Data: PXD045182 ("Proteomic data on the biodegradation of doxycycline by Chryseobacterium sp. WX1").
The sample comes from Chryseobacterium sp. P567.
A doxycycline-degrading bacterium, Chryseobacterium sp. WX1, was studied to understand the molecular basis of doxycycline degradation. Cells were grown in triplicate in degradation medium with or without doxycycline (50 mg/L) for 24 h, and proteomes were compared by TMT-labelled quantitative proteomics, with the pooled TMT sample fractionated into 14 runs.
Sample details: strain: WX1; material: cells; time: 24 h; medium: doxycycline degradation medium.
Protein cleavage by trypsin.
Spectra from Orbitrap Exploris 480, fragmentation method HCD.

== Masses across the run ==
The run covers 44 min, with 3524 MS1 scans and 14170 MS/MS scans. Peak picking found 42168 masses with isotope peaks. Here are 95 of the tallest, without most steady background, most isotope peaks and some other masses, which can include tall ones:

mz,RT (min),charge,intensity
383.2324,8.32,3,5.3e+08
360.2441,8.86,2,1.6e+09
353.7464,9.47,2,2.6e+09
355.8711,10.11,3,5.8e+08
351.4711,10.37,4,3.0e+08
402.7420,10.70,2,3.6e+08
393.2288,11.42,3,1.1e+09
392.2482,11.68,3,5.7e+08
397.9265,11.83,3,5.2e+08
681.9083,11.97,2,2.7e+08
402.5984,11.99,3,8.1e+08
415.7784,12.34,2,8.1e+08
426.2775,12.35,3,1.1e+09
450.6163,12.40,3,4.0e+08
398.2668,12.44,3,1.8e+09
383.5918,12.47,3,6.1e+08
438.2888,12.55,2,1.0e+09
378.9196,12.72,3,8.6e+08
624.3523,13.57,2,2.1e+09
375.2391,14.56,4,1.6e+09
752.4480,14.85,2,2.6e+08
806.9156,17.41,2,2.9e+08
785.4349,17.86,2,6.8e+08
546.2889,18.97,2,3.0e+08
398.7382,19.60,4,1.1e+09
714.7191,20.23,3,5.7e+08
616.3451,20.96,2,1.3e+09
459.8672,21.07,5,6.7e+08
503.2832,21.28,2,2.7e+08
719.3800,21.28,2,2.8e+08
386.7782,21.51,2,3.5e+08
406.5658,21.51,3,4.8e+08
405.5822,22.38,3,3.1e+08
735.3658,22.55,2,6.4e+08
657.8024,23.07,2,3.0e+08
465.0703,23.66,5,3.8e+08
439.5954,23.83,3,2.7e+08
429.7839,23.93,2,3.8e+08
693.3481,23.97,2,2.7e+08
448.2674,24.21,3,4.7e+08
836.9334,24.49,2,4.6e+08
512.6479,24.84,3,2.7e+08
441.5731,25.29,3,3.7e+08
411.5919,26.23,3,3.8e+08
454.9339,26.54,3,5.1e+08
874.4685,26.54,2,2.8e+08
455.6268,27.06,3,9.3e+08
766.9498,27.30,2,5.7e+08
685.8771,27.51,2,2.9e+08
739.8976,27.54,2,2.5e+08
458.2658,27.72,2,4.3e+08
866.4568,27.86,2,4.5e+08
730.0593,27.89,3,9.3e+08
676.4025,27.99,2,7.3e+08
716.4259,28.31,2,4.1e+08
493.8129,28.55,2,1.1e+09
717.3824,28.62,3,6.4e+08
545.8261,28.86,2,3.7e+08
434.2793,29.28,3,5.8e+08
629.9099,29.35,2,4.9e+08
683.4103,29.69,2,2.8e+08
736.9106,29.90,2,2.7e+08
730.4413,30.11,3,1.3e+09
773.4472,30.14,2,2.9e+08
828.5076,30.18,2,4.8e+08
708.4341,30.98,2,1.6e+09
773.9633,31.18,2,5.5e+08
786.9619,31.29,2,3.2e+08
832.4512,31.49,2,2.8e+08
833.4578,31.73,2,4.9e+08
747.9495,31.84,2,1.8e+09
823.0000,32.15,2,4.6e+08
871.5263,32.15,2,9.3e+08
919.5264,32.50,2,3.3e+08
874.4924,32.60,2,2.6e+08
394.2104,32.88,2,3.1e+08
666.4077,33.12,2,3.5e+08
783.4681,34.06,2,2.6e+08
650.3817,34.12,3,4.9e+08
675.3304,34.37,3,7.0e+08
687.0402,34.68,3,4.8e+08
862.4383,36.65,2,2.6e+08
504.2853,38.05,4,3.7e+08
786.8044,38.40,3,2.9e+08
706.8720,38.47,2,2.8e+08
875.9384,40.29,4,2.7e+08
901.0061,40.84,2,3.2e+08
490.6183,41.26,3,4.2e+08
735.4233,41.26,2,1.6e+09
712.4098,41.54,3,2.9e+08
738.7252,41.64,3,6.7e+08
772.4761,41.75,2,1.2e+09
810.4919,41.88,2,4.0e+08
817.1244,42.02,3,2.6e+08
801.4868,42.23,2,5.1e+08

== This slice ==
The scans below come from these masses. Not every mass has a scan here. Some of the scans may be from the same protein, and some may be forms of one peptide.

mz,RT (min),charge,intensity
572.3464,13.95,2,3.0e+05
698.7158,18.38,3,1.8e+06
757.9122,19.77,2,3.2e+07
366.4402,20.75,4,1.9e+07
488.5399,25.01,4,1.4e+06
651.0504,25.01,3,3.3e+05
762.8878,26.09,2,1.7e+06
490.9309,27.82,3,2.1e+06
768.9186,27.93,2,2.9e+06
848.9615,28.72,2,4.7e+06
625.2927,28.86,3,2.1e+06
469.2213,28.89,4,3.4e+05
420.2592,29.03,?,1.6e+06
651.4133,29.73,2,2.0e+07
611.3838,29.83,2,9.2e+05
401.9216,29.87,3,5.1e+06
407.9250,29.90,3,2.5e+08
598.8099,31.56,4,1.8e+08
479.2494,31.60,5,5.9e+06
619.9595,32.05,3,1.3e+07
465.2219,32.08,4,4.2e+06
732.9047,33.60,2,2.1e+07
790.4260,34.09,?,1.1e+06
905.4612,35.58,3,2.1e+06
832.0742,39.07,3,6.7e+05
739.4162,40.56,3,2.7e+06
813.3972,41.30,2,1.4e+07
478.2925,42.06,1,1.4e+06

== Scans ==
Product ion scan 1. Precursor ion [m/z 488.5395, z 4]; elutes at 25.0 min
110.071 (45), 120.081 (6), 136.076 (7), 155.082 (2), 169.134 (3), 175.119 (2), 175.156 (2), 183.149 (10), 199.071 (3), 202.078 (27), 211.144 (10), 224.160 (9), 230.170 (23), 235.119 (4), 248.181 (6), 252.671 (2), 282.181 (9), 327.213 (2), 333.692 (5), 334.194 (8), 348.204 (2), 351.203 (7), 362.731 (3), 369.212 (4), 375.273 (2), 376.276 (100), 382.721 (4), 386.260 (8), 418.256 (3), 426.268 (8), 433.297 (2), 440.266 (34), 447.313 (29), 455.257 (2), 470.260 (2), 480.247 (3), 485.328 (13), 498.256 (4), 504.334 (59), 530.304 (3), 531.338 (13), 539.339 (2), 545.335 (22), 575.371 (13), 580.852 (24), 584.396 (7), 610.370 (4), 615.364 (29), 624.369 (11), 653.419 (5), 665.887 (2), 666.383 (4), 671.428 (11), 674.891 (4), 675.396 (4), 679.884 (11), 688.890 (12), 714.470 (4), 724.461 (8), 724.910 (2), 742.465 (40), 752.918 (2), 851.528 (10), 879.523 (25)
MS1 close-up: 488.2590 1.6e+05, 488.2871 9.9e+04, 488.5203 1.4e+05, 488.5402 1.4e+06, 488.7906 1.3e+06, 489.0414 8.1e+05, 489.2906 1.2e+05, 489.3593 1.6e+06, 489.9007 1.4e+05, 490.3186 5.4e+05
Proposed peptide: (+229.16)-GVVVSAHPLASEAGAK(+229.16) (confidence 99%)
Assigned peaks:
m/z 376.276: y1 +K(+229.16)
m/z 447.313: y2 +A
m/z 224.160: y2^2
m/z 504.334: y3 +G
m/z 252.671: y3^2
m/z 575.371: y4 +A
m/z 386.260: b2 +(+229.16)-GV
m/z 485.328: b3 +V
m/z 584.396: b4 +V
m/z 671.428: b5 +S
m/z 742.465: b6 +A
m/z 879.523: b7 +H
m/z 440.266: b7^2
m/z 545.335: b9^2 +PL
m/z 580.852: b10^2 +A
m/z 624.369: b11^2 +S
m/z 688.890: b12^2 +E
m/z 752.918: b14^2 +AG
m/z 724.910: y13-H2O^2
m/z 653.419: b5-H2O
m/z 724.461: b6-H2O
m/z 615.364: b11-H2O^2
m/z 679.884: b12-H2O^2
m/z 714.470: a6
m/z 851.528: a7
m/z 183.149: internal-PL-CO
m/z 211.144: internal-PL
m/z 235.119: internal-HP
m/z 282.181: internal-PLA
m/z 348.204: internal-HPL
m/z 369.212: internal-PLAS
m/z 498.256: internal-PLASE
m/z 110.071: Imm-H
m/z 230.170: whole tag

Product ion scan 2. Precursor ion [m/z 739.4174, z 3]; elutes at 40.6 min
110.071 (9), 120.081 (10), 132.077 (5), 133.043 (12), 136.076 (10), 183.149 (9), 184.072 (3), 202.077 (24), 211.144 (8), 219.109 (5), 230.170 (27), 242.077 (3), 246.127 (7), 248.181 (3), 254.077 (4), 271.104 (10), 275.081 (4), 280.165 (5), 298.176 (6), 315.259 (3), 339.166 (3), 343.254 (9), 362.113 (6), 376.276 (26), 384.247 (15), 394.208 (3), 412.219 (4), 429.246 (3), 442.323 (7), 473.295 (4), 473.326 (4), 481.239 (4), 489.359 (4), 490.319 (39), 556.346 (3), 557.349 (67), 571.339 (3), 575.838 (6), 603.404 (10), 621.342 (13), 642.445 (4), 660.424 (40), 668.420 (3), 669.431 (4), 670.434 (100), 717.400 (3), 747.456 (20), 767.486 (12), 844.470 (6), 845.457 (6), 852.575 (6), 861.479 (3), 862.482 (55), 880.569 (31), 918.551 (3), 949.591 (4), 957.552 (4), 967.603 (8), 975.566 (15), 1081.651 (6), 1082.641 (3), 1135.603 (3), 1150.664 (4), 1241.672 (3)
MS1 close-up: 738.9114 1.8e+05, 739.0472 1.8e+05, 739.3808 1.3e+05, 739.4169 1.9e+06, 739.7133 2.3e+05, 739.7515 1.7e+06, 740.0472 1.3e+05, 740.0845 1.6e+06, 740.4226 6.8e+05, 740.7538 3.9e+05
Proposed peptide: (+229.16)-LVDIPISNC(+57.02)LN(+0.98)SGLNK(+229.16) (confidence 99%)
Assigned peaks:
m/z 376.276: y1 +K(+229.16)
m/z 490.319: y2 +N
m/z 603.404: y3 +L
m/z 660.424: y4 +G
m/z 747.456: y5 +S
m/z 862.482: y6 +N(+0.98)
m/z 975.566: y7 +L
m/z 1135.603: y8 +C(+57.02)
m/z 343.254: b1 +(+229.16)-L
m/z 442.323: b2 +V
m/z 557.349: b3 +D
m/z 670.434: b4 +I
m/z 767.486: b5 +P
m/z 880.569: b6 +I
m/z 967.603: b7 +S
m/z 1081.651: b8 +N
m/z 1241.672: b9 +C(+57.02)
m/z 473.295: y2-NH3
m/z 844.470: y6-H2O
m/z 845.457: y6-NH3
m/z 957.552: y7-H2O
m/z 949.591: b7-H2O
m/z 315.259: a1
m/z 852.575: a6
m/z 183.149: internal-IP-CO
m/z 211.144: internal-IP
m/z 275.081: internal-NC(+57.02)
m/z 280.165: internal-PIS-H2O
m/z 298.176: internal-PIS
m/z 362.113: internal-SNC(+57.02)
m/z 412.219: internal-PISN
m/z 133.043: Imm-C(cam)
m/z 230.170: whole tag

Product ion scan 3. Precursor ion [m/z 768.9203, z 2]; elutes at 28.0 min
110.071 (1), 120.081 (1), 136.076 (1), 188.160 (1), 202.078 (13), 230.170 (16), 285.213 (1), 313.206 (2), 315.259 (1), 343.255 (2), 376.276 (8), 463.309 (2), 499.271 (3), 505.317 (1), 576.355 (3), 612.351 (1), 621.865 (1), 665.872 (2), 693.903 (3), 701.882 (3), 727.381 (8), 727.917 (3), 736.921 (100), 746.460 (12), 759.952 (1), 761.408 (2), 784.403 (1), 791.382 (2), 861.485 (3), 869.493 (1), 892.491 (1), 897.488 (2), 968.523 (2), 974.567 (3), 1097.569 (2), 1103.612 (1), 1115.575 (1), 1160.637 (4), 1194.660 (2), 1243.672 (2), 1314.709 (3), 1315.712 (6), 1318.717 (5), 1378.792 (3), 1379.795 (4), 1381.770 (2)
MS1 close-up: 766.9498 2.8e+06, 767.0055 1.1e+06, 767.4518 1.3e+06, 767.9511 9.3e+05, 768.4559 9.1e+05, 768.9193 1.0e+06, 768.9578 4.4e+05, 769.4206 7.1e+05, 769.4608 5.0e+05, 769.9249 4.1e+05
Proposed peptide: (+229.16)-M(+15.99)GELN(+0.98)GLAEK(+229.16) (confidence 99%)
Assigned peaks:
m/z 376.276: y1 +K(+229.16)
m/z 505.317: y2 +E
m/z 576.355: y3 +A
m/z 746.460: y5 +GL
m/z 861.485: y6 +N(+0.98)
m/z 974.567: y7 +L
m/z 1103.612: y8 +E
m/z 1160.637: y9 +G
m/z 791.382: b5
m/z 499.271: b3-CH4SO
m/z 612.351: b4-CH4SO
m/z 727.381: b5-CH4SO
m/z 784.403: b6-CH4SO
m/z 897.488: b7-CH4SO
m/z 968.523: b8-CH4SO
m/z 1097.569: b9-CH4SO
m/z 736.921: prec-CH4SO^2
m/z 230.170: whole tag

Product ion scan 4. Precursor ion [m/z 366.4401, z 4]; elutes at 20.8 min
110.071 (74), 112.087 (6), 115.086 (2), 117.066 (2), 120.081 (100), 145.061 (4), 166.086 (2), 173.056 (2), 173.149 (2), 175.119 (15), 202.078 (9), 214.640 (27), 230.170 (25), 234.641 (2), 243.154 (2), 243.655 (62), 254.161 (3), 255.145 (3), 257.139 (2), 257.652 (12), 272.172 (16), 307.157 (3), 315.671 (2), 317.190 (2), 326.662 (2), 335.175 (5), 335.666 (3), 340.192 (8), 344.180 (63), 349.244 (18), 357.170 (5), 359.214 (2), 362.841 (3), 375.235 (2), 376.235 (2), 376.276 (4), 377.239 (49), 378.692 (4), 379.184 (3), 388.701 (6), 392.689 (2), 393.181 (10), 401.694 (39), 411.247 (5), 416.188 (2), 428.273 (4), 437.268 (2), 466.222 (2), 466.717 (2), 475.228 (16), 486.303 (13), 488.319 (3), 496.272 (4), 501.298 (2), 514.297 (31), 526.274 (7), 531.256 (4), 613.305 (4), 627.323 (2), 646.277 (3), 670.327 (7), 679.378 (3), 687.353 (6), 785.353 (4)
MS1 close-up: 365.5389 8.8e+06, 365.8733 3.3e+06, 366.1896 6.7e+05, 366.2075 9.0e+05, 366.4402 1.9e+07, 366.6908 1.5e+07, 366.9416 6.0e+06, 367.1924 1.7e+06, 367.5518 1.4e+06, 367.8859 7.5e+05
Proposed peptide: (+229.16)-FHFN(+0.98)GSDRPR (confidence 99%)
Assigned peaks:
m/z 175.119: y1 +R
m/z 272.172: y2 +P
m/z 428.273: y3 +R
m/z 214.640: y3^2
m/z 315.671: y5^2 +SD
m/z 687.353: y6 +G
m/z 344.180: y6^2
m/z 401.694: y7^2 +N(+0.98)
m/z 475.228: y8^2 +F
m/z 362.841: y9^3 +H
m/z 377.239: b1 +(+229.16)-F
m/z 514.297: b2 +H
m/z 257.652: b2^2
m/z 388.701: b4^2 +FN(+0.98)
m/z 254.161: y2-H2O
m/z 255.145: y2-NH3
m/z 411.247: y3-NH3
m/z 526.274: y4-NH3
m/z 613.305: y5-NH3
m/z 307.157: y5-NH3^2
m/z 670.327: y6-NH3
m/z 335.175: y6-H2O^2
m/z 335.666: y6-NH3^2
m/z 785.353: y7-NH3
m/z 392.689: y7-H2O^2
m/z 393.181: y7-NH3^2
m/z 466.222: y8-H2O^2
m/z 466.717: y8-NH3^2
m/z 349.244: a1
m/z 486.303: a2
m/z 117.066: internal-GS-CO
m/z 145.061: internal-GS
m/z 173.056: internal-N(+0.98)G
m/z 416.188: internal-GSDR
m/z 110.071: Imm-H
m/z 112.087: Imm-R-NH3
m/z 120.081: Imm-F
m/z 230.170: whole tag

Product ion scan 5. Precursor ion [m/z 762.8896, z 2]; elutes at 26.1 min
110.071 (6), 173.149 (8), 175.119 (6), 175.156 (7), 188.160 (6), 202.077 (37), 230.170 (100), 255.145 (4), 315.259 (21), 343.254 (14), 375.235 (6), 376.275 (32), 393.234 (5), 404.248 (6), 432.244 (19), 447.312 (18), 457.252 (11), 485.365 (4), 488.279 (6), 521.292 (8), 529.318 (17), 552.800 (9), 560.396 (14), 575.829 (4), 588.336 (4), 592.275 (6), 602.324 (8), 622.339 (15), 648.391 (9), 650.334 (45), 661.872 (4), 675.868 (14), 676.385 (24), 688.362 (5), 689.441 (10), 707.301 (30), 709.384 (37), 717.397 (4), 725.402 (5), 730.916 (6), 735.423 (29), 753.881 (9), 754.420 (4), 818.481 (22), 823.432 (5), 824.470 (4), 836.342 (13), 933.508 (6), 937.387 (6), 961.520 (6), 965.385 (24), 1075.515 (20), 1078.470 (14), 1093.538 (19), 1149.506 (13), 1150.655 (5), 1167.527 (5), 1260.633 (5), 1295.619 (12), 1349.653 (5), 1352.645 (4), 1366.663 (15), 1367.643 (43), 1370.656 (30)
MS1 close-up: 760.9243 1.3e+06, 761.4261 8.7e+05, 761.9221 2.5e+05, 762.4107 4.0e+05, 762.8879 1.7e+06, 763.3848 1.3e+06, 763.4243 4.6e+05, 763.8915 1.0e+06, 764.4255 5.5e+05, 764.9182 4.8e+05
Proposed peptide: (+229.16)-W(+15.99)C(+57.02)DEELAK(+229.16) (confidence 90%)
Assigned peaks:
m/z 376.275: y1 +K(+229.16)
m/z 447.312: y2 +A
m/z 560.396: y3 +L
m/z 689.441: y4 +E
m/z 818.481: y5 +E
m/z 933.508: y6 +D
m/z 1093.538: y7 +C(+57.02)
m/z 432.244: b1 +(+229.16)-W(+15.99)
m/z 592.275: b2 +C(+57.02)
m/z 707.301: b3 +D
m/z 836.342: b4 +E
m/z 965.385: b5 +E
m/z 1078.470: b6 +L
m/z 1149.506: b7 +A
m/z 404.248: a1
m/z 937.387: a5
m/z 753.881: prec-H2O^2
m/z 230.170: whole tag

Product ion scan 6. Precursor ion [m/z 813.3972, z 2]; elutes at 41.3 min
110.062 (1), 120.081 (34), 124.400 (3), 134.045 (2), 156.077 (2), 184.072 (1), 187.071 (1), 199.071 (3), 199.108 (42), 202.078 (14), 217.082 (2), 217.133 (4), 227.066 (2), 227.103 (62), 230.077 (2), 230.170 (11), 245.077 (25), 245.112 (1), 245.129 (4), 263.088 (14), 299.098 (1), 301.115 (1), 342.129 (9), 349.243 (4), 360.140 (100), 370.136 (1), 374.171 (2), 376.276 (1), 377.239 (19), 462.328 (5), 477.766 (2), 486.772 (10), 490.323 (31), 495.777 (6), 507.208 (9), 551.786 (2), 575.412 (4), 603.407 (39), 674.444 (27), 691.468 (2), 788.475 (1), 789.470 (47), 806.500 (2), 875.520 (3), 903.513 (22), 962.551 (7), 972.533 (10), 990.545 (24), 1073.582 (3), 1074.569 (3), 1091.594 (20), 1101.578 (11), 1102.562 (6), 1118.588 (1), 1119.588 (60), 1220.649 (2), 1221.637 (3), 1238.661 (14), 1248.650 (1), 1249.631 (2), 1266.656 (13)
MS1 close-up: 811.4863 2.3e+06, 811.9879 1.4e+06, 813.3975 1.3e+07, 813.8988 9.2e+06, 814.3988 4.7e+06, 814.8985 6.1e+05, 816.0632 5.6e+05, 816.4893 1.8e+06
Proposed peptide: (+229.16)-FLLADNSEFPED (confidence 99%)
Assigned peaks:
m/z 134.045: y1 +D
m/z 263.088: y2 +E
m/z 360.140: y3 +P
m/z 507.208: y4 +F
m/z 377.239: b1 +(+229.16)-F
m/z 490.323: b2 +L
m/z 603.407: b3 +L
m/z 674.444: b4 +A
m/z 789.470: b5 +D
m/z 903.513: b6 +N
m/z 990.545: b7 +S
m/z 1119.588: b8 +E
m/z 1266.656: b9 +F
m/z 245.077: y2-H2O
m/z 342.129: y3-H2O
m/z 972.533: b7-H2O
m/z 1101.578: b8-H2O
m/z 1102.562: b8-NH3
m/z 1248.650: b9-H2O
m/z 1249.631: b9-NH3
m/z 349.243: a1
m/z 462.328: a2
m/z 575.412: a3
m/z 875.520: a6
m/z 962.551: a7
m/z 1091.594: a8
m/z 1238.661: a9
m/z 187.071: internal-AD
m/z 199.071: internal-SE-H2O
m/z 199.108: internal-PE-CO
m/z 217.082: internal-SE
m/z 217.133: internal-FP-CO
m/z 227.103: internal-PE
m/z 230.077: internal-DN
m/z 245.129: internal-FP
m/z 301.115: internal-ADN
m/z 374.171: internal-EFP
m/z 120.081: Imm-F
m/z 230.170: whole tag

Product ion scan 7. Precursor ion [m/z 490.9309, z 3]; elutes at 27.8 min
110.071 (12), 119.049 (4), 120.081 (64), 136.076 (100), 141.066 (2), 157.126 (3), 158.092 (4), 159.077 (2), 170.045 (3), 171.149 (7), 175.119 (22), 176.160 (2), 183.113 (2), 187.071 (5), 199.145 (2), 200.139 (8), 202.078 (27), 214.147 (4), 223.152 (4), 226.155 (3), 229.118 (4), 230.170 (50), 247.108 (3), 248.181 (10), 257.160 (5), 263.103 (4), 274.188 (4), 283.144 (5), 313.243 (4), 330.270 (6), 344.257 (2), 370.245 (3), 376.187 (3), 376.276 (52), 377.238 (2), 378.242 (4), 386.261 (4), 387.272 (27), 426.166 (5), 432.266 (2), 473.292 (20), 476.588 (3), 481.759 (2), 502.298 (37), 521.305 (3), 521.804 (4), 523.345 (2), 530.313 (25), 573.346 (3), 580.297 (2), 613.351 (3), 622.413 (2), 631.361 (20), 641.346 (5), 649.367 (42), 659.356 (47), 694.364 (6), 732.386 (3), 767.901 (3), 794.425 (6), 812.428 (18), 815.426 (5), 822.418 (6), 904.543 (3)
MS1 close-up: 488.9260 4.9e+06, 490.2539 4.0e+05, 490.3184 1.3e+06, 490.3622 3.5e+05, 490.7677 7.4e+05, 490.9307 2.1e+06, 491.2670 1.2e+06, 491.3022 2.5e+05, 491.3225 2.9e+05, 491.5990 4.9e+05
Proposed peptide: K(+229.16)DGEYFDLVR (confidence 99%)
Assigned peaks:
m/z 175.119: y1 +R
m/z 274.188: y2 +V
m/z 387.272: y3 +L
m/z 502.298: y4 +D
m/z 649.367: y5 +F
m/z 812.428: y6 +Y
m/z 473.292: b2 +K(+229.16)D
m/z 530.313: b3 +G
m/z 659.356: b4 +E
m/z 822.418: b5 +Y
m/z 158.092: y1-NH3
m/z 257.160: y2-NH3
m/z 370.245: y3-NH3
m/z 631.361: y5-H2O
m/z 794.425: y6-H2O
m/z 641.346: b4-H2O
m/z 330.270: a1
m/z 159.077: internal-GE-CO
m/z 187.071: internal-GE
m/z 229.118: internal-DL
m/z 263.103: internal-FD
m/z 376.187: internal-FDL
m/z 426.166: internal-YFD
m/z 120.081: Imm-F
m/z 136.076: Imm-Y
m/z 230.170: whole tag

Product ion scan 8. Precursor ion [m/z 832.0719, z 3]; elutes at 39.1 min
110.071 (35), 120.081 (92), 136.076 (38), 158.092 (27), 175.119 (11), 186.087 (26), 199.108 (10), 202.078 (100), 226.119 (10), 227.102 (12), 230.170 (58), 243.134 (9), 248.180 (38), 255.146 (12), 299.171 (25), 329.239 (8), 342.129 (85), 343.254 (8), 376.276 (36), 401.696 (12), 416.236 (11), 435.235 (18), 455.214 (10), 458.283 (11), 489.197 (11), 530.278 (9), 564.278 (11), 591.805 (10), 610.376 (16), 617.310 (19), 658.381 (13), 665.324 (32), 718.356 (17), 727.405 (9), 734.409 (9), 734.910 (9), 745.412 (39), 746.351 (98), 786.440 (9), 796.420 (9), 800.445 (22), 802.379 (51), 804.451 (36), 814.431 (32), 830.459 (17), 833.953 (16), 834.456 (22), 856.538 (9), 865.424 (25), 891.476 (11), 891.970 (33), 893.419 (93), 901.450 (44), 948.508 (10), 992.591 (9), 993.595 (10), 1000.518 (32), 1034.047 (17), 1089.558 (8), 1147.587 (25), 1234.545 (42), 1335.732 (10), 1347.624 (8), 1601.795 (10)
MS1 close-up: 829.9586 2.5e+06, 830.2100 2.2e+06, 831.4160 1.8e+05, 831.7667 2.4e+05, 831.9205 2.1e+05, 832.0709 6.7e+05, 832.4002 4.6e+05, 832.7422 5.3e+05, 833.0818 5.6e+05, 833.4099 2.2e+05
Proposed peptide: (+229.16)-ADNSEFPEDLFVVHTEYPR (confidence 99%)
Assigned peaks:
m/z 175.119: y1 +R
m/z 435.235: y3 +YP
m/z 564.278: y4 +E
m/z 665.324: y5 +T
m/z 802.379: y6 +H
m/z 401.696: y6^2
m/z 901.450: y7 +V
m/z 1000.518: y8 +V
m/z 1147.587: y9 +F
m/z 1601.795: y13
m/z 416.236: b2 +(+229.16)-AD
m/z 530.278: b3 +N
m/z 617.310: b4 +S
m/z 746.351: b5 +E
m/z 893.419: b6 +F
m/z 1234.545: b9 +PED
m/z 1347.624: b10 +L
m/z 158.092: y1-NH3
m/z 255.146: y2-NH3
m/z 718.356: a5
m/z 865.424: a6
m/z 199.108: internal-PE-CO
m/z 227.102: internal-PE
m/z 342.129: internal-PED
m/z 455.214: internal-PEDL
m/z 489.197: internal-FPED
m/z 110.071: Imm-H
m/z 120.081: Imm-F
m/z 136.076: Imm-Y
m/z 230.170: whole tag

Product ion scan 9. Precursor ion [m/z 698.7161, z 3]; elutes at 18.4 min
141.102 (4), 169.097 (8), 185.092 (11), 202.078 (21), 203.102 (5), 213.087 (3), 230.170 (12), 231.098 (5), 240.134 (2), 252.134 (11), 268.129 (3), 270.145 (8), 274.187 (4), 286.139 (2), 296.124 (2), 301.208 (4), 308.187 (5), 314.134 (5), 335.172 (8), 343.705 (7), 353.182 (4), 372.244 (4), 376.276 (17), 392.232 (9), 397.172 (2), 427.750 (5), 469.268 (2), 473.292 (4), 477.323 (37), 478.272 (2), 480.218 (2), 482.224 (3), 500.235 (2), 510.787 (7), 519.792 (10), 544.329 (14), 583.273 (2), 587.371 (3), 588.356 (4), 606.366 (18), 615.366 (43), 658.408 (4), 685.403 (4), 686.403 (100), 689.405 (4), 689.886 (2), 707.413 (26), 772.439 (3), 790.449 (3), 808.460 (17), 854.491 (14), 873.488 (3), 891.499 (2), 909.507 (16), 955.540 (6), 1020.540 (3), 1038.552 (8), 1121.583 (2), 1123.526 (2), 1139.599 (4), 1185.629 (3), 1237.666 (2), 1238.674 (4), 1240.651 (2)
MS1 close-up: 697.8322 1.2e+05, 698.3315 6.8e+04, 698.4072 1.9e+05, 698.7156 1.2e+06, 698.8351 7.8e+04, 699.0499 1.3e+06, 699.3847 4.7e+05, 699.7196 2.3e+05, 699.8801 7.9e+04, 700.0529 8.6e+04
Proposed peptide: (+229.16)-AATAAAPATTETTTETK(+229.16) (confidence 99%)
Assigned peaks:
m/z 376.276: y1 +K(+229.16)
m/z 477.323: y2 +T
m/z 606.366: y3 +E
m/z 707.413: y4 +T
m/z 808.460: y5 +T
m/z 909.507: y6 +T
m/z 1038.552: y7 +E
m/z 1139.599: y8 +T
m/z 1240.651: y9 +T
m/z 301.208: b1 +(+229.16)-A
m/z 372.244: b2 +A
m/z 473.292: b3 +T
m/z 544.329: b4 +A
m/z 615.366: b5 +A
m/z 686.403: b6 +A
m/z 854.491: b8 +PA
m/z 955.540: b9 +T
m/z 1185.629: b11 +TE
m/z 588.356: y3-H2O
m/z 689.405: y4-H2O
m/z 790.449: y5-H2O
m/z 891.499: y6-H2O
m/z 1020.540: y7-H2O
m/z 1121.583: y8-H2O
m/z 587.371: a5
m/z 658.408: a6
m/z 141.102: internal-AP-CO
m/z 169.097: internal-AP
m/z 185.092: internal-TT-H2O
m/z 203.102: internal-TT
m/z 213.087: internal-TE-H2O
m/z 231.098: internal-TE
m/z 240.134: internal-AAP
m/z 252.134: internal-PAT-H2O
m/z 270.145: internal-PAT
m/z 500.235: internal-PATTE
m/z 230.170: whole tag

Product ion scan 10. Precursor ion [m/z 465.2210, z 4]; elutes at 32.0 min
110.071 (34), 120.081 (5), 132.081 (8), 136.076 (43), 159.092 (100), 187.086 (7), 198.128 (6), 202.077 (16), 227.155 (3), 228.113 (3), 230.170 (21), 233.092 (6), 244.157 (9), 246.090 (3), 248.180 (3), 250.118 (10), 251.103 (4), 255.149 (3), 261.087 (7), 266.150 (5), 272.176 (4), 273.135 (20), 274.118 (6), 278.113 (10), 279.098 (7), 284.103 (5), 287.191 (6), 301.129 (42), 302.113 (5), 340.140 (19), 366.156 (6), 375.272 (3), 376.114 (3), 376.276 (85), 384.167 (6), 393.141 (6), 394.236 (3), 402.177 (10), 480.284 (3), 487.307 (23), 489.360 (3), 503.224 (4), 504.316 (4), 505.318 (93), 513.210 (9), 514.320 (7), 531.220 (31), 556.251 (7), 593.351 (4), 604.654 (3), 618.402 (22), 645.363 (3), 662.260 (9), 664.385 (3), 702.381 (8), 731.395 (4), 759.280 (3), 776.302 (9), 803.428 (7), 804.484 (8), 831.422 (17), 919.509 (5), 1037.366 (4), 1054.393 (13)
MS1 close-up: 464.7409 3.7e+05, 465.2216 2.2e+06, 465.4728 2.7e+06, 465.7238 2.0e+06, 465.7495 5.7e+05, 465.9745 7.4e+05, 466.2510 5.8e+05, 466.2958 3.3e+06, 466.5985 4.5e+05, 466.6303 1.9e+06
Proposed peptide: HYTEMNYDWLEK(+229.16) (confidence 99%)
Assigned peaks:
m/z 376.276: y1 +K(+229.16)
m/z 505.318: y2 +E
m/z 618.402: y3 +L
m/z 804.484: y4 +W
m/z 919.509: y5 +D
m/z 301.129: b2 +HY
m/z 402.177: b3 +T
m/z 531.220: b4 +E
m/z 662.260: b5 +M
m/z 776.302: b6 +N
m/z 1054.393: b8 +YD
m/z 487.307: y2-H2O
m/z 244.157: y2-H2O^2
m/z 394.236: y4-NH3^2
m/z 384.167: b3-H2O
m/z 513.210: b4-H2O
m/z 759.280: b6-NH3
m/z 1037.366: b8-NH3
m/z 273.135: a2
m/z 503.224: a4
m/z 246.090: internal-MN
m/z 250.118: internal-NY-CO
m/z 251.103: internal-YD-CO
m/z 274.118: internal-DW-CO
m/z 278.113: internal-NY
m/z 279.098: internal-YD
m/z 302.113: internal-DW
m/z 393.141: internal-NYD
m/z 110.071: Imm-H
m/z 136.076: Imm-Y
m/z 159.092: Imm-W
m/z 230.170: whole tag

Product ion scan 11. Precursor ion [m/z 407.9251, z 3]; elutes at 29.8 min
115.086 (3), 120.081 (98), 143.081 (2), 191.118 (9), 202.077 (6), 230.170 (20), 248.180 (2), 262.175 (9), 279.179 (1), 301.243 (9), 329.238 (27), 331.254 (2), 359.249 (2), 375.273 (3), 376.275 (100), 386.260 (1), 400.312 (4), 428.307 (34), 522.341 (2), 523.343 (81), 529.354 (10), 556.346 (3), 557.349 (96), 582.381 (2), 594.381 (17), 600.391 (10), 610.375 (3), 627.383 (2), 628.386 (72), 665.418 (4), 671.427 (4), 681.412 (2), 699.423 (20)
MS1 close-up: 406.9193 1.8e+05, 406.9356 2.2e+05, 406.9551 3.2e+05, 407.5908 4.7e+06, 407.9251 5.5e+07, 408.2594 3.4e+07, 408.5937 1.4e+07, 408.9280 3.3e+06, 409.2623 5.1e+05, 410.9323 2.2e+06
Proposed peptide: (+229.16)-VVEAAFK(+229.16) (confidence 95%)
Assigned peaks:
m/z 376.275: y1 +K(+229.16)
m/z 523.343: y2 +F
m/z 262.175: y2^2
m/z 594.381: y3 +A
m/z 665.418: y4 +A
m/z 329.238: b1 +(+229.16)-V
m/z 428.307: b2 +V
m/z 557.349: b3 +E
m/z 628.386: b4 +A
m/z 699.423: b5 +A
m/z 359.249: y1-NH3
m/z 610.375: b4-H2O
m/z 681.412: b5-H2O
m/z 301.243: a1
m/z 400.312: a2
m/z 529.354: a3
m/z 600.391: a4
m/z 671.427: a5
m/z 115.086: internal-AA-CO
m/z 143.081: internal-AA
m/z 120.081: Imm-F
m/z 230.170: whole tag

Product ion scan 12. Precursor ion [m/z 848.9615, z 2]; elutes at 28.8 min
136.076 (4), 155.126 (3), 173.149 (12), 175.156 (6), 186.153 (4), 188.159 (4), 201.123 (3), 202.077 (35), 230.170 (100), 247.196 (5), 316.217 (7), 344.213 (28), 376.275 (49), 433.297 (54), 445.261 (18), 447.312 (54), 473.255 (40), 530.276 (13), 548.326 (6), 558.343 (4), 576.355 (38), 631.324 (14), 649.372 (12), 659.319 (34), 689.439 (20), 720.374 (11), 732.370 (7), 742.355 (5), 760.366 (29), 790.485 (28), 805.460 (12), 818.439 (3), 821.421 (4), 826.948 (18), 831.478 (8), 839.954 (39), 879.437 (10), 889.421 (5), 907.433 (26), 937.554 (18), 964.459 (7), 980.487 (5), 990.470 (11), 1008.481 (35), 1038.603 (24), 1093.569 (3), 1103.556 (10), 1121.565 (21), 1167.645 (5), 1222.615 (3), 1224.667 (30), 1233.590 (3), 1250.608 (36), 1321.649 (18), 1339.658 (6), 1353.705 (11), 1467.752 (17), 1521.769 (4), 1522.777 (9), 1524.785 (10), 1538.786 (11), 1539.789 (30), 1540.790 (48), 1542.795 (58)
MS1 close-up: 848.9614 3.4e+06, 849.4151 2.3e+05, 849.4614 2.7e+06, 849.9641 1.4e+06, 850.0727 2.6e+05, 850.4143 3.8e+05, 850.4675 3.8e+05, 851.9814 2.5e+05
Proposed peptide: (+229.16)-NEGETFTLEAK(+229.16) (confidence 99%)
Assigned peaks:
m/z 376.275: y1 +K(+229.16)
m/z 447.312: y2 +A
m/z 576.355: y3 +E
m/z 689.439: y4 +L
m/z 790.485: y5 +T
m/z 937.554: y6 +F
m/z 1038.603: y7 +T
m/z 1167.645: y8 +E
m/z 1224.667: y9 +G
m/z 1353.705: y10 +E
m/z 344.213: b1 +(+229.16)-N
m/z 473.255: b2 +E
m/z 530.276: b3 +G
m/z 659.319: b4 +E
m/z 760.366: b5 +T
m/z 907.433: b6 +F
m/z 1008.481: b7 +T
m/z 1121.565: b8 +L
m/z 1250.608: b9 +E
m/z 1321.649: b10 +A
m/z 558.343: y3-H2O
m/z 742.355: b5-H2O
m/z 889.421: b6-H2O
m/z 990.470: b7-H2O
m/z 1103.556: b8-H2O
m/z 1233.590: b9-NH3
m/z 316.217: a1
m/z 445.261: a2
m/z 631.324: a4
m/z 732.370: a5
m/z 879.437: a6
m/z 980.487: a7
m/z 1093.569: a8
m/z 1222.615: a9
m/z 839.954: prec-H2O^2
m/z 230.170: whole tag

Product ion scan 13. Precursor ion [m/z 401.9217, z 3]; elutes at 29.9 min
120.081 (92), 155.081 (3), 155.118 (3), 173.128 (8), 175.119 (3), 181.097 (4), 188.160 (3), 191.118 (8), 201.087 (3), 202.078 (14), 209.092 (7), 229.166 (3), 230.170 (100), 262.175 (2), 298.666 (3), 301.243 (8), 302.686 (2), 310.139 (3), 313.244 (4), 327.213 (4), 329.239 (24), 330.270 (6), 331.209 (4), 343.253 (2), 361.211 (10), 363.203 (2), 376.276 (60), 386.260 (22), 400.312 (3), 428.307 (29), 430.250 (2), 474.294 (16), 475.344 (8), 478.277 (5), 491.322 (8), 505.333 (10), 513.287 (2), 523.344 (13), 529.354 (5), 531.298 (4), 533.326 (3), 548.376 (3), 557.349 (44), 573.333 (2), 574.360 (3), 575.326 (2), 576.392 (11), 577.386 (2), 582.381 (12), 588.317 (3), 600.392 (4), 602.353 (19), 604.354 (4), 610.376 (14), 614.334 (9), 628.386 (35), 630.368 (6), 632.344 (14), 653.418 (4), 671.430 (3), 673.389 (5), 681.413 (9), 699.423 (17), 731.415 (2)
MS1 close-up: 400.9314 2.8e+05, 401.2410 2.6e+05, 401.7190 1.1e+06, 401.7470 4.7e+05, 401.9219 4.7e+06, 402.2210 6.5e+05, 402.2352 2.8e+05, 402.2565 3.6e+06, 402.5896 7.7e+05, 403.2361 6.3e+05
Proposed peptide: no reliable match

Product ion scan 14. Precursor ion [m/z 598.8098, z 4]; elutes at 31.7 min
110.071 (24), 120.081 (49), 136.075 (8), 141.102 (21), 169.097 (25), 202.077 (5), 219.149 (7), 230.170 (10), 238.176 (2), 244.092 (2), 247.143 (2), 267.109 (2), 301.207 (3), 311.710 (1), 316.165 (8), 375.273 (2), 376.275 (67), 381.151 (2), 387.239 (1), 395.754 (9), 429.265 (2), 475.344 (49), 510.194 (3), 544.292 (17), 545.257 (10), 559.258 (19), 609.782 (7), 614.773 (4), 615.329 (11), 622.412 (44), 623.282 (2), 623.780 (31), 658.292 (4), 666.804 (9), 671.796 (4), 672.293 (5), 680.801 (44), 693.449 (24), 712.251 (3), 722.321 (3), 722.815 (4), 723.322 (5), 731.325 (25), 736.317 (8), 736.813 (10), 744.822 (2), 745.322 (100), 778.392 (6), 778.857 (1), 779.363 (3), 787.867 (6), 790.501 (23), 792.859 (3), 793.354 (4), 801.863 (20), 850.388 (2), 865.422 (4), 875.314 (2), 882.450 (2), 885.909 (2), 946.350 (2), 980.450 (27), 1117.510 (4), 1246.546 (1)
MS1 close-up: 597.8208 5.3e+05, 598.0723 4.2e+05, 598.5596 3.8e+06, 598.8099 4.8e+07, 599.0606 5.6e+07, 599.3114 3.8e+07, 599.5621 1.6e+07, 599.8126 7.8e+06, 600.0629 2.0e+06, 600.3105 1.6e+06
Proposed peptide: (+229.16)-AQDAYSDHENEIPAFVK(+229.16) (confidence 99%)
Assigned peaks:
m/z 376.275: y1 +K(+229.16)
m/z 475.344: y2 +V
m/z 238.176: y2^2
m/z 622.412: y3 +F
m/z 311.710: y3^2
m/z 693.449: y4 +A
m/z 790.501: y5 +P
m/z 395.754: y5^2
m/z 301.207: b1 +(+229.16)-A
m/z 429.265: b2 +Q
m/z 544.292: b3 +D
m/z 615.329: b4 +A
m/z 778.392: b5 +Y
m/z 865.422: b6 +S
m/z 980.450: b7 +D
m/z 1117.510: b8 +H
m/z 559.258: b8^2
m/z 1246.546: b9 +E
m/z 623.780: b9^2
m/z 680.801: b10^2 +N
m/z 745.322: b11^2 +E
m/z 801.863: b12^2 +I
m/z 850.388: b13^2 +P
m/z 885.909: b14^2 +A
m/z 387.239: y5-NH3^2
m/z 614.773: b9-H2O^2
m/z 671.796: b10-H2O^2
m/z 672.293: b10-NH3^2
m/z 736.317: b11-H2O^2
m/z 736.813: b11-NH3^2
m/z 792.859: b12-H2O^2
m/z 793.354: b12-NH3^2
m/z 141.102: internal-PA-CO
m/z 169.097: internal-PA
m/z 219.149: internal-FV-CO
m/z 244.092: internal-QD
m/z 247.143: internal-FV
m/z 267.109: internal-HE
m/z 316.165: internal-PAF
m/z 381.151: internal-HEN
m/z 510.194: internal-HENE
m/z 110.071: Imm-H
m/z 120.081: Imm-F
m/z 136.075: Imm-Y
m/z 230.170: whole tag

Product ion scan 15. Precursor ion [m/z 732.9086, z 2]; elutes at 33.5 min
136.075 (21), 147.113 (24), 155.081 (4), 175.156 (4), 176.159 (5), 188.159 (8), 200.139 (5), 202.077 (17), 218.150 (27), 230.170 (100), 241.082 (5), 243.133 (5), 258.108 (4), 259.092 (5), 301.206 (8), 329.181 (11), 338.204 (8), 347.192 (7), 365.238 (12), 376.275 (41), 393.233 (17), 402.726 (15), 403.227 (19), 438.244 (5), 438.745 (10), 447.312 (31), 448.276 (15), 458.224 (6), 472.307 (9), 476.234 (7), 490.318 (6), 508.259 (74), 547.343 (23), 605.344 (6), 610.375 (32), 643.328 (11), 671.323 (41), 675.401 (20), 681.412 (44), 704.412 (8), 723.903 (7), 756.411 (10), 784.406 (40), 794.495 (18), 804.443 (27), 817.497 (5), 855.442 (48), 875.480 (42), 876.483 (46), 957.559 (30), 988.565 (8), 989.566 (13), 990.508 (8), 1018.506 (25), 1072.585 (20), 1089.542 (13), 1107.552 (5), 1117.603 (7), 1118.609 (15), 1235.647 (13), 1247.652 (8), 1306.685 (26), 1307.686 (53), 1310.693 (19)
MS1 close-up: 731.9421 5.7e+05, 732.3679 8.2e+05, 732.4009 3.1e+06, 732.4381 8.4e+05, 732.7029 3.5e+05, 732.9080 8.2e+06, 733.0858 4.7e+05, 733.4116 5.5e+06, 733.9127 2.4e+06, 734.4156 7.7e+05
Proposed peptide: (+229.16)-YDYLAYAK(+229.16) (confidence 99%)
Assigned peaks:
m/z 376.275: y1 +K(+229.16)
m/z 447.312: y2 +A
m/z 610.375: y3 +Y
m/z 681.412: y4 +A
m/z 794.495: y5 +L
m/z 957.559: y6 +Y
m/z 1072.585: y7 +D
m/z 393.233: b1 +(+229.16)-Y
m/z 508.259: b2 +D
m/z 671.323: b3 +Y
m/z 784.406: b4 +L
m/z 855.442: b5 +A
m/z 1018.506: b6 +Y
m/z 1089.542: b7 +A
m/z 365.238: a1
m/z 643.328: a3
m/z 756.411: a4
m/z 990.508: a6
m/z 723.903: prec-H2O^2
m/z 136.075: Imm-Y
m/z 230.170: whole tag

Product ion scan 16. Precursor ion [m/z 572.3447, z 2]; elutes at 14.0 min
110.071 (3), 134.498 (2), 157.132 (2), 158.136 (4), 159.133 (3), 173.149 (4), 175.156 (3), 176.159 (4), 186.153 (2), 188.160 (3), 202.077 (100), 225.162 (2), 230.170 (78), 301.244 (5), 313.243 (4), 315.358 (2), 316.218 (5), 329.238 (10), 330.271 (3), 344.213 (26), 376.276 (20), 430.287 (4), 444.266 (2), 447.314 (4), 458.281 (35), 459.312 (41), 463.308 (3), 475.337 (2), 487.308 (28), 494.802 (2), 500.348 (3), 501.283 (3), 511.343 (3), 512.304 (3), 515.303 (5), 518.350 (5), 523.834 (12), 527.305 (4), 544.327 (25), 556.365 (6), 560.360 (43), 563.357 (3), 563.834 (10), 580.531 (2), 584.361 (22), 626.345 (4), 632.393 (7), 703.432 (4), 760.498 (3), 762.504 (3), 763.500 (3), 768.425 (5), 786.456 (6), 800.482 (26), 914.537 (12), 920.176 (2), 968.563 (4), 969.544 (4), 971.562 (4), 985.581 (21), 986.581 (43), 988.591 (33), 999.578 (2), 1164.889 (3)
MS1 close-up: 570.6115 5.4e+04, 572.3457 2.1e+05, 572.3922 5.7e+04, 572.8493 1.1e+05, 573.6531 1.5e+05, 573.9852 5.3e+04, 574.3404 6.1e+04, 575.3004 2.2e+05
Proposed peptide: (+229.16)-NPANAAK(+229.16) (confidence 90%)
Assigned peaks:
m/z 376.276: y1 +K(+229.16)
m/z 447.314: y2 +A
m/z 518.350: y3 +A
m/z 632.393: y4 +N
m/z 703.432: y5 +A
m/z 800.482: y6 +P
m/z 344.213: b1 +(+229.16)-N
m/z 512.304: b3 +PA
m/z 626.345: b4 +N
m/z 768.425: b6 +AA
m/z 430.287: y2-NH3
m/z 316.218: a1
m/z 563.834: prec-NH3^2
m/z 230.170: whole tag

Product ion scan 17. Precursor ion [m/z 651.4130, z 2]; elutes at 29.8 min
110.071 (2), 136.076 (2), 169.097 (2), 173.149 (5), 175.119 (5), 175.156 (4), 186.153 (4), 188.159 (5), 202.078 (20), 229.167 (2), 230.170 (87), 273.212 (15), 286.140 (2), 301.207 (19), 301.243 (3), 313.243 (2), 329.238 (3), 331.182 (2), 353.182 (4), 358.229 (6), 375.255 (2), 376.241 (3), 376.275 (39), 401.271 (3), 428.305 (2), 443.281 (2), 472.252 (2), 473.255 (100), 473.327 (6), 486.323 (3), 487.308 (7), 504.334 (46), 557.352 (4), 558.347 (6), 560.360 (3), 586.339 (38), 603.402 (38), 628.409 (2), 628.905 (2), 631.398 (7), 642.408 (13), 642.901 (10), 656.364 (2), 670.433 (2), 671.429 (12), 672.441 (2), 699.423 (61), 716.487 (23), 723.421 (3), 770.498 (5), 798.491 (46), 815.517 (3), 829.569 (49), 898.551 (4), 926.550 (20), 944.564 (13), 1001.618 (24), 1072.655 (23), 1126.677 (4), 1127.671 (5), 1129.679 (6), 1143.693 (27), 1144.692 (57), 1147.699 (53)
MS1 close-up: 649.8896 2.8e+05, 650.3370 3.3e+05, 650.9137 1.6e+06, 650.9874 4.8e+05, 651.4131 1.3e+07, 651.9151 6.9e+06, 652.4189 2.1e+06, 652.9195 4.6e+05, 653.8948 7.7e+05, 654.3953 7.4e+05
Proposed peptide: (+229.16)-AGDLLVQK(+229.16) (confidence 98%)
Assigned peaks:
m/z 376.275: y1 +K(+229.16)
m/z 504.334: y2 +Q
m/z 603.402: y3 +V
m/z 716.487: y4 +L
m/z 829.569: y5 +L
m/z 1001.618: y7 +GD
m/z 301.207: b1 +(+229.16)-A
m/z 358.229: b2 +G
m/z 473.255: b3 +D
m/z 586.339: b4 +L
m/z 699.423: b5 +L
m/z 798.491: b6 +V
m/z 926.550: b7 +Q
m/z 486.323: y2-H2O
m/z 487.308: y2-NH3
m/z 273.212: a1
m/z 558.347: a4
m/z 671.429: a5
m/z 770.498: a6
m/z 898.551: a7
m/z 642.408: prec-H2O^2
m/z 642.901: prec-NH3^2
m/z 286.140: internal-GDL
m/z 230.170: whole tag

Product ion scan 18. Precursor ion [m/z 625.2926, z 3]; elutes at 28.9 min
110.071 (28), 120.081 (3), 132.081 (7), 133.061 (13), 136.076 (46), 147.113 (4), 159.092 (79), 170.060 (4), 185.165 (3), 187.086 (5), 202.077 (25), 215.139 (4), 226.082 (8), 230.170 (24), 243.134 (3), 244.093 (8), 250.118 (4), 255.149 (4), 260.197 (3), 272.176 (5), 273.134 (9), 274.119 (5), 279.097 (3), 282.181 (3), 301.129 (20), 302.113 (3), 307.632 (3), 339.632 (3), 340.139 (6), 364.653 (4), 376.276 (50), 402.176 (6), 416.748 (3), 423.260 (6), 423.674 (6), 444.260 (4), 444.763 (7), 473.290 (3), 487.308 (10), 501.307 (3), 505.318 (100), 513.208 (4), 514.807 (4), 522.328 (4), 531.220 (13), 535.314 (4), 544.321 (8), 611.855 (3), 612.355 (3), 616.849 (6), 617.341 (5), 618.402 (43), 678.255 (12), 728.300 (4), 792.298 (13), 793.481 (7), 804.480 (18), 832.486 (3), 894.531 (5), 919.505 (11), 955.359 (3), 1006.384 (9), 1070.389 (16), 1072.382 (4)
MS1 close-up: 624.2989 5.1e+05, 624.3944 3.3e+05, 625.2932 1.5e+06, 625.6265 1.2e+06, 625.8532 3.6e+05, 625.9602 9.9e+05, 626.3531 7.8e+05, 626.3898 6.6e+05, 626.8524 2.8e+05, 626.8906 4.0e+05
Compared with scan 10, this peptide measures about 16.00 Da heavier. Shared peaks include scan 10's b2, b3, b4, y1, y2, y3, y4 and y5. Moved by the same mass: that scan's b5 to 678.255, b6 to 792.298, b8 to 1070.389.
Proposed peptide: HYTEM(+15.99)NYDWLEK(+229.16) (confidence 99%)
Assigned peaks:
m/z 376.276: y1 +K(+229.16)
m/z 505.318: y2 +E
m/z 618.402: y3 +L
m/z 804.480: y4 +W
m/z 919.505: y5 +D
m/z 301.129: b2 +HY
m/z 402.176: b3 +T
m/z 531.220: b4 +E
m/z 678.255: b5 +M(+15.99)
m/z 339.632: b5^2
m/z 792.298: b6 +N
m/z 955.359: b7 +Y
m/z 1070.389: b8 +D
m/z 487.308: y2-H2O
m/z 513.208: b4-H2O
m/z 728.300: b6-CH4SO
m/z 1006.384: b8-CH4SO
m/z 273.134: a2
m/z 215.139: internal-LE-CO
m/z 243.134: internal-LE
m/z 274.119: internal-DW-CO
m/z 279.097: internal-YD
m/z 302.113: internal-DW
m/z 110.071: Imm-H
m/z 136.076: Imm-Y
m/z 159.092: Imm-W
m/z 230.170: whole tag

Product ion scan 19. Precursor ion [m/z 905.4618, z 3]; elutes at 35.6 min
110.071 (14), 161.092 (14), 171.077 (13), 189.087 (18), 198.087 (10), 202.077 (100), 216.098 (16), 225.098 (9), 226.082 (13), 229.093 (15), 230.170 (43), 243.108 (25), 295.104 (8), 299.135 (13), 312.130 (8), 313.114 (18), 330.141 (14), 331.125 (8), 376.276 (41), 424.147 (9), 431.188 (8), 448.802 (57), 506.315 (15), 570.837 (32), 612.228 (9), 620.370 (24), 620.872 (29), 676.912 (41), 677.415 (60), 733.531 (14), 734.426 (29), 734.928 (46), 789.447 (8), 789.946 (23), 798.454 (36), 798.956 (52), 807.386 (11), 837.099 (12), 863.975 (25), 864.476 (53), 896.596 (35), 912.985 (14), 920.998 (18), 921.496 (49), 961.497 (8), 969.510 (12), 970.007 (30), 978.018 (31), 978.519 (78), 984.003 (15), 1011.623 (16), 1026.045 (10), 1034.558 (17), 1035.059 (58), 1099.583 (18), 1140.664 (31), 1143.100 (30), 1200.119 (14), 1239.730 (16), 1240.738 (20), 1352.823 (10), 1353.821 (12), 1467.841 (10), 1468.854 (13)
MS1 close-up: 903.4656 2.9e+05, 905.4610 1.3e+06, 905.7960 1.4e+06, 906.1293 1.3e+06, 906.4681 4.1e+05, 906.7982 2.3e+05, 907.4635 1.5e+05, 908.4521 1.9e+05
Proposed peptide: TSQNSELNNMQDLVEDYK(+229.16)K(+229.16) (confidence 99%)
Assigned peaks:
m/z 376.276: y1 +K(+229.16)
m/z 733.531: y2 +K(+229.16)
m/z 896.596: y3 +Y
m/z 448.802: y3^2
m/z 1011.623: y4 +D
m/z 506.315: y4^2
m/z 1140.664: y5 +E
m/z 570.837: y5^2
m/z 1239.730: y6 +V
m/z 620.370: y6^2
m/z 1352.823: y7 +L
m/z 676.912: y7^2
m/z 1467.841: y8 +D
m/z 734.426: y8^2
m/z 798.454: y9^2 +Q
m/z 863.975: y10^2 +M
m/z 920.998: y11^2 +N
m/z 978.018: y12^2 +N
m/z 1034.558: y13^2 +L
m/z 189.087: b2 +TS
m/z 431.188: b4 +QN
m/z 789.447: y9-H2O^2
m/z 789.946: y9-NH3^2
m/z 969.510: y12-NH3^2
m/z 1026.045: y13-NH3^2
m/z 171.077: b2-H2O
m/z 299.135: b3-H2O
m/z 161.092: a2
m/z 312.130: internal-SQN-H2O
m/z 313.114: internal-NSE-H2O
m/z 330.141: internal-SQN
m/z 331.125: internal-NSE
m/z 230.170: whole tag
m/z 620.872: y6^2 isotope
m/z 677.415: y7^2 isotope
m/z 734.928: y8^2 isotope
m/z 798.956: y9^2 isotope
m/z 1240.738: y6 isotope
m/z 1353.821: y7 isotope
m/z 1468.854: y8 isotope

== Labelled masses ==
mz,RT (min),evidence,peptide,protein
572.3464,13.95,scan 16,(+229.16)-NPANAAK(+229.16),Cytochrome c (A0A411DRL5)
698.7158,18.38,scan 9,(+229.16)-AATAAAPATTETTTETK(+229.16),Cytochrome c (A0A411DRL5)
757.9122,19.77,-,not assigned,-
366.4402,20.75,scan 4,(+229.16)-FHFN(+0.98)GSDRPR,Pirin family protein (A0A411DQ38)
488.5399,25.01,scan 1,(+229.16)-GVVVSAHPLASEAGAK(+229.16),ggt
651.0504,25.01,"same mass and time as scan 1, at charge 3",(+229.16)-GVVVSAHPLASEAGAK(+229.16),ggt
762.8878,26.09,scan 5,(+229.16)-W(+15.99)C(+57.02)DEELAK(+229.16),Uncharacterized protein (A0A0N0IXZ2)
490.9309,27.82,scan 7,K(+229.16)DGEYFDLVR,N-acetyltransferase (A0A411DRI0)
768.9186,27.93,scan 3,(+229.16)-M(+15.99)GELN(+0.98)GLAEK(+229.16),Enoyl-[acyl-carrier-protein] reductase [NADH] (A0A1N7KKF4)
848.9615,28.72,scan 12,(+229.16)-NEGETFTLEAK(+229.16),Pirin family protein (A0A411DQ38)
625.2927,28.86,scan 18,HYTEM(+15.99)NYDWLEK(+229.16),Enoyl-[acyl-carrier-protein] reductase [NADH] (A0A1N7KKF4)
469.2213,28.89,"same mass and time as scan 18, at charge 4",HYTEM(+15.99)NYDWLEK(+229.16),Enoyl-[acyl-carrier-protein] reductase [NADH] (A0A1N7KKF4)
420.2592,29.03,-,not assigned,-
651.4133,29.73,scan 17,(+229.16)-AGDLLVQK(+229.16),ggt
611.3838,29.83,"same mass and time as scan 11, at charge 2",(+229.16)-VVEAAFK(+229.16),Uncharacterized protein (A0A0N0IXZ2)
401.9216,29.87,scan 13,not assigned,-
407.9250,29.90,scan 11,(+229.16)-VVEAAFK(+229.16),Uncharacterized protein (A0A0N0IXZ2)
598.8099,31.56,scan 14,(+229.16)-AQDAYSDHENEIPAFVK(+229.16),Cytochrome c (A0A411DRL5)
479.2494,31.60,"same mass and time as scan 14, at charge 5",(+229.16)-AQDAYSDHENEIPAFVK(+229.16),Cytochrome c (A0A411DRL5)
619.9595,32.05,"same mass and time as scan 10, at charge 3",HYTEMNYDWLEK(+229.16),Enoyl-[acyl-carrier-protein] reductase [NADH] (A0A1N7KKF4)
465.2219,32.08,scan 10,HYTEMNYDWLEK(+229.16),Enoyl-[acyl-carrier-protein] reductase [NADH] (A0A1N7KKF4)
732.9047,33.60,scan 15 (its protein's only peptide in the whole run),(+229.16)-YDYLAYAK(+229.16),PorV/PorQ family protein (A0A411DPD2) (rests on one peptide)
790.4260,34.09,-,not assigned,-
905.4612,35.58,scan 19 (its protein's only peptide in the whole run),TSQNSELNNMQDLVEDYK(+229.16)K(+229.16),"KRT2 of Homo sapiens (or a close relative), a contaminant (rests on one peptide)"
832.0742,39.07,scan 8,(+229.16)-ADNSEFPEDLFVVHTEYPR,Uncharacterized protein (A0A0N0IXZ2)
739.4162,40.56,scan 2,(+229.16)-LVDIPISNC(+57.02)LN(+0.98)SGLNK(+229.16),Glucose-1-phosphate adenylyltransferase (A0A411DL60)
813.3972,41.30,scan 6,(+229.16)-FLLADNSEFPED,Uncharacterized protein (A0A0N0IXZ2)
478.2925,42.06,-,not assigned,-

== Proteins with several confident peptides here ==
- Scans 1 and 17: 2 peptides of Glutathione hydrolase proenzyme (ggt, A0AAJ1R3K7, Chryseobacterium gambrini). These scans cover residues 34-49 and 200-207 of its 561 residues.
- Scans 3, 10 and 18: 2 peptides of Enoyl-[acyl-carrier-protein] reductase [NADH] (CRDW_03280, A0A1N7KKF4, Chryseobacterium gambrini). These scans cover residues 48-57 and 105-116 of its 269 residues.
- Scans 4 and 12: 2 peptides of Pirin family protein (EU348_15335, A0A411DQ38, Chryseobacterium indologenes). These scans cover residues 51-60 and 233-243 of its 291 residues.
- Scans 5, 6, 8 and 11: 4 peptides of Uncharacterized protein (AOB46_01325, A0A0N0IXZ2, Chryseobacterium indologenes). These scans cover residues 6-27 and 58-72 of its 79 residues.
- Scans 9, 14 and 16: 3 peptides of Cytochrome c (EU348_18240, A0A411DRL5, Chryseobacterium indologenes). These scans cover residues 48-64, 114-120 and 212-228 of its 229 residues.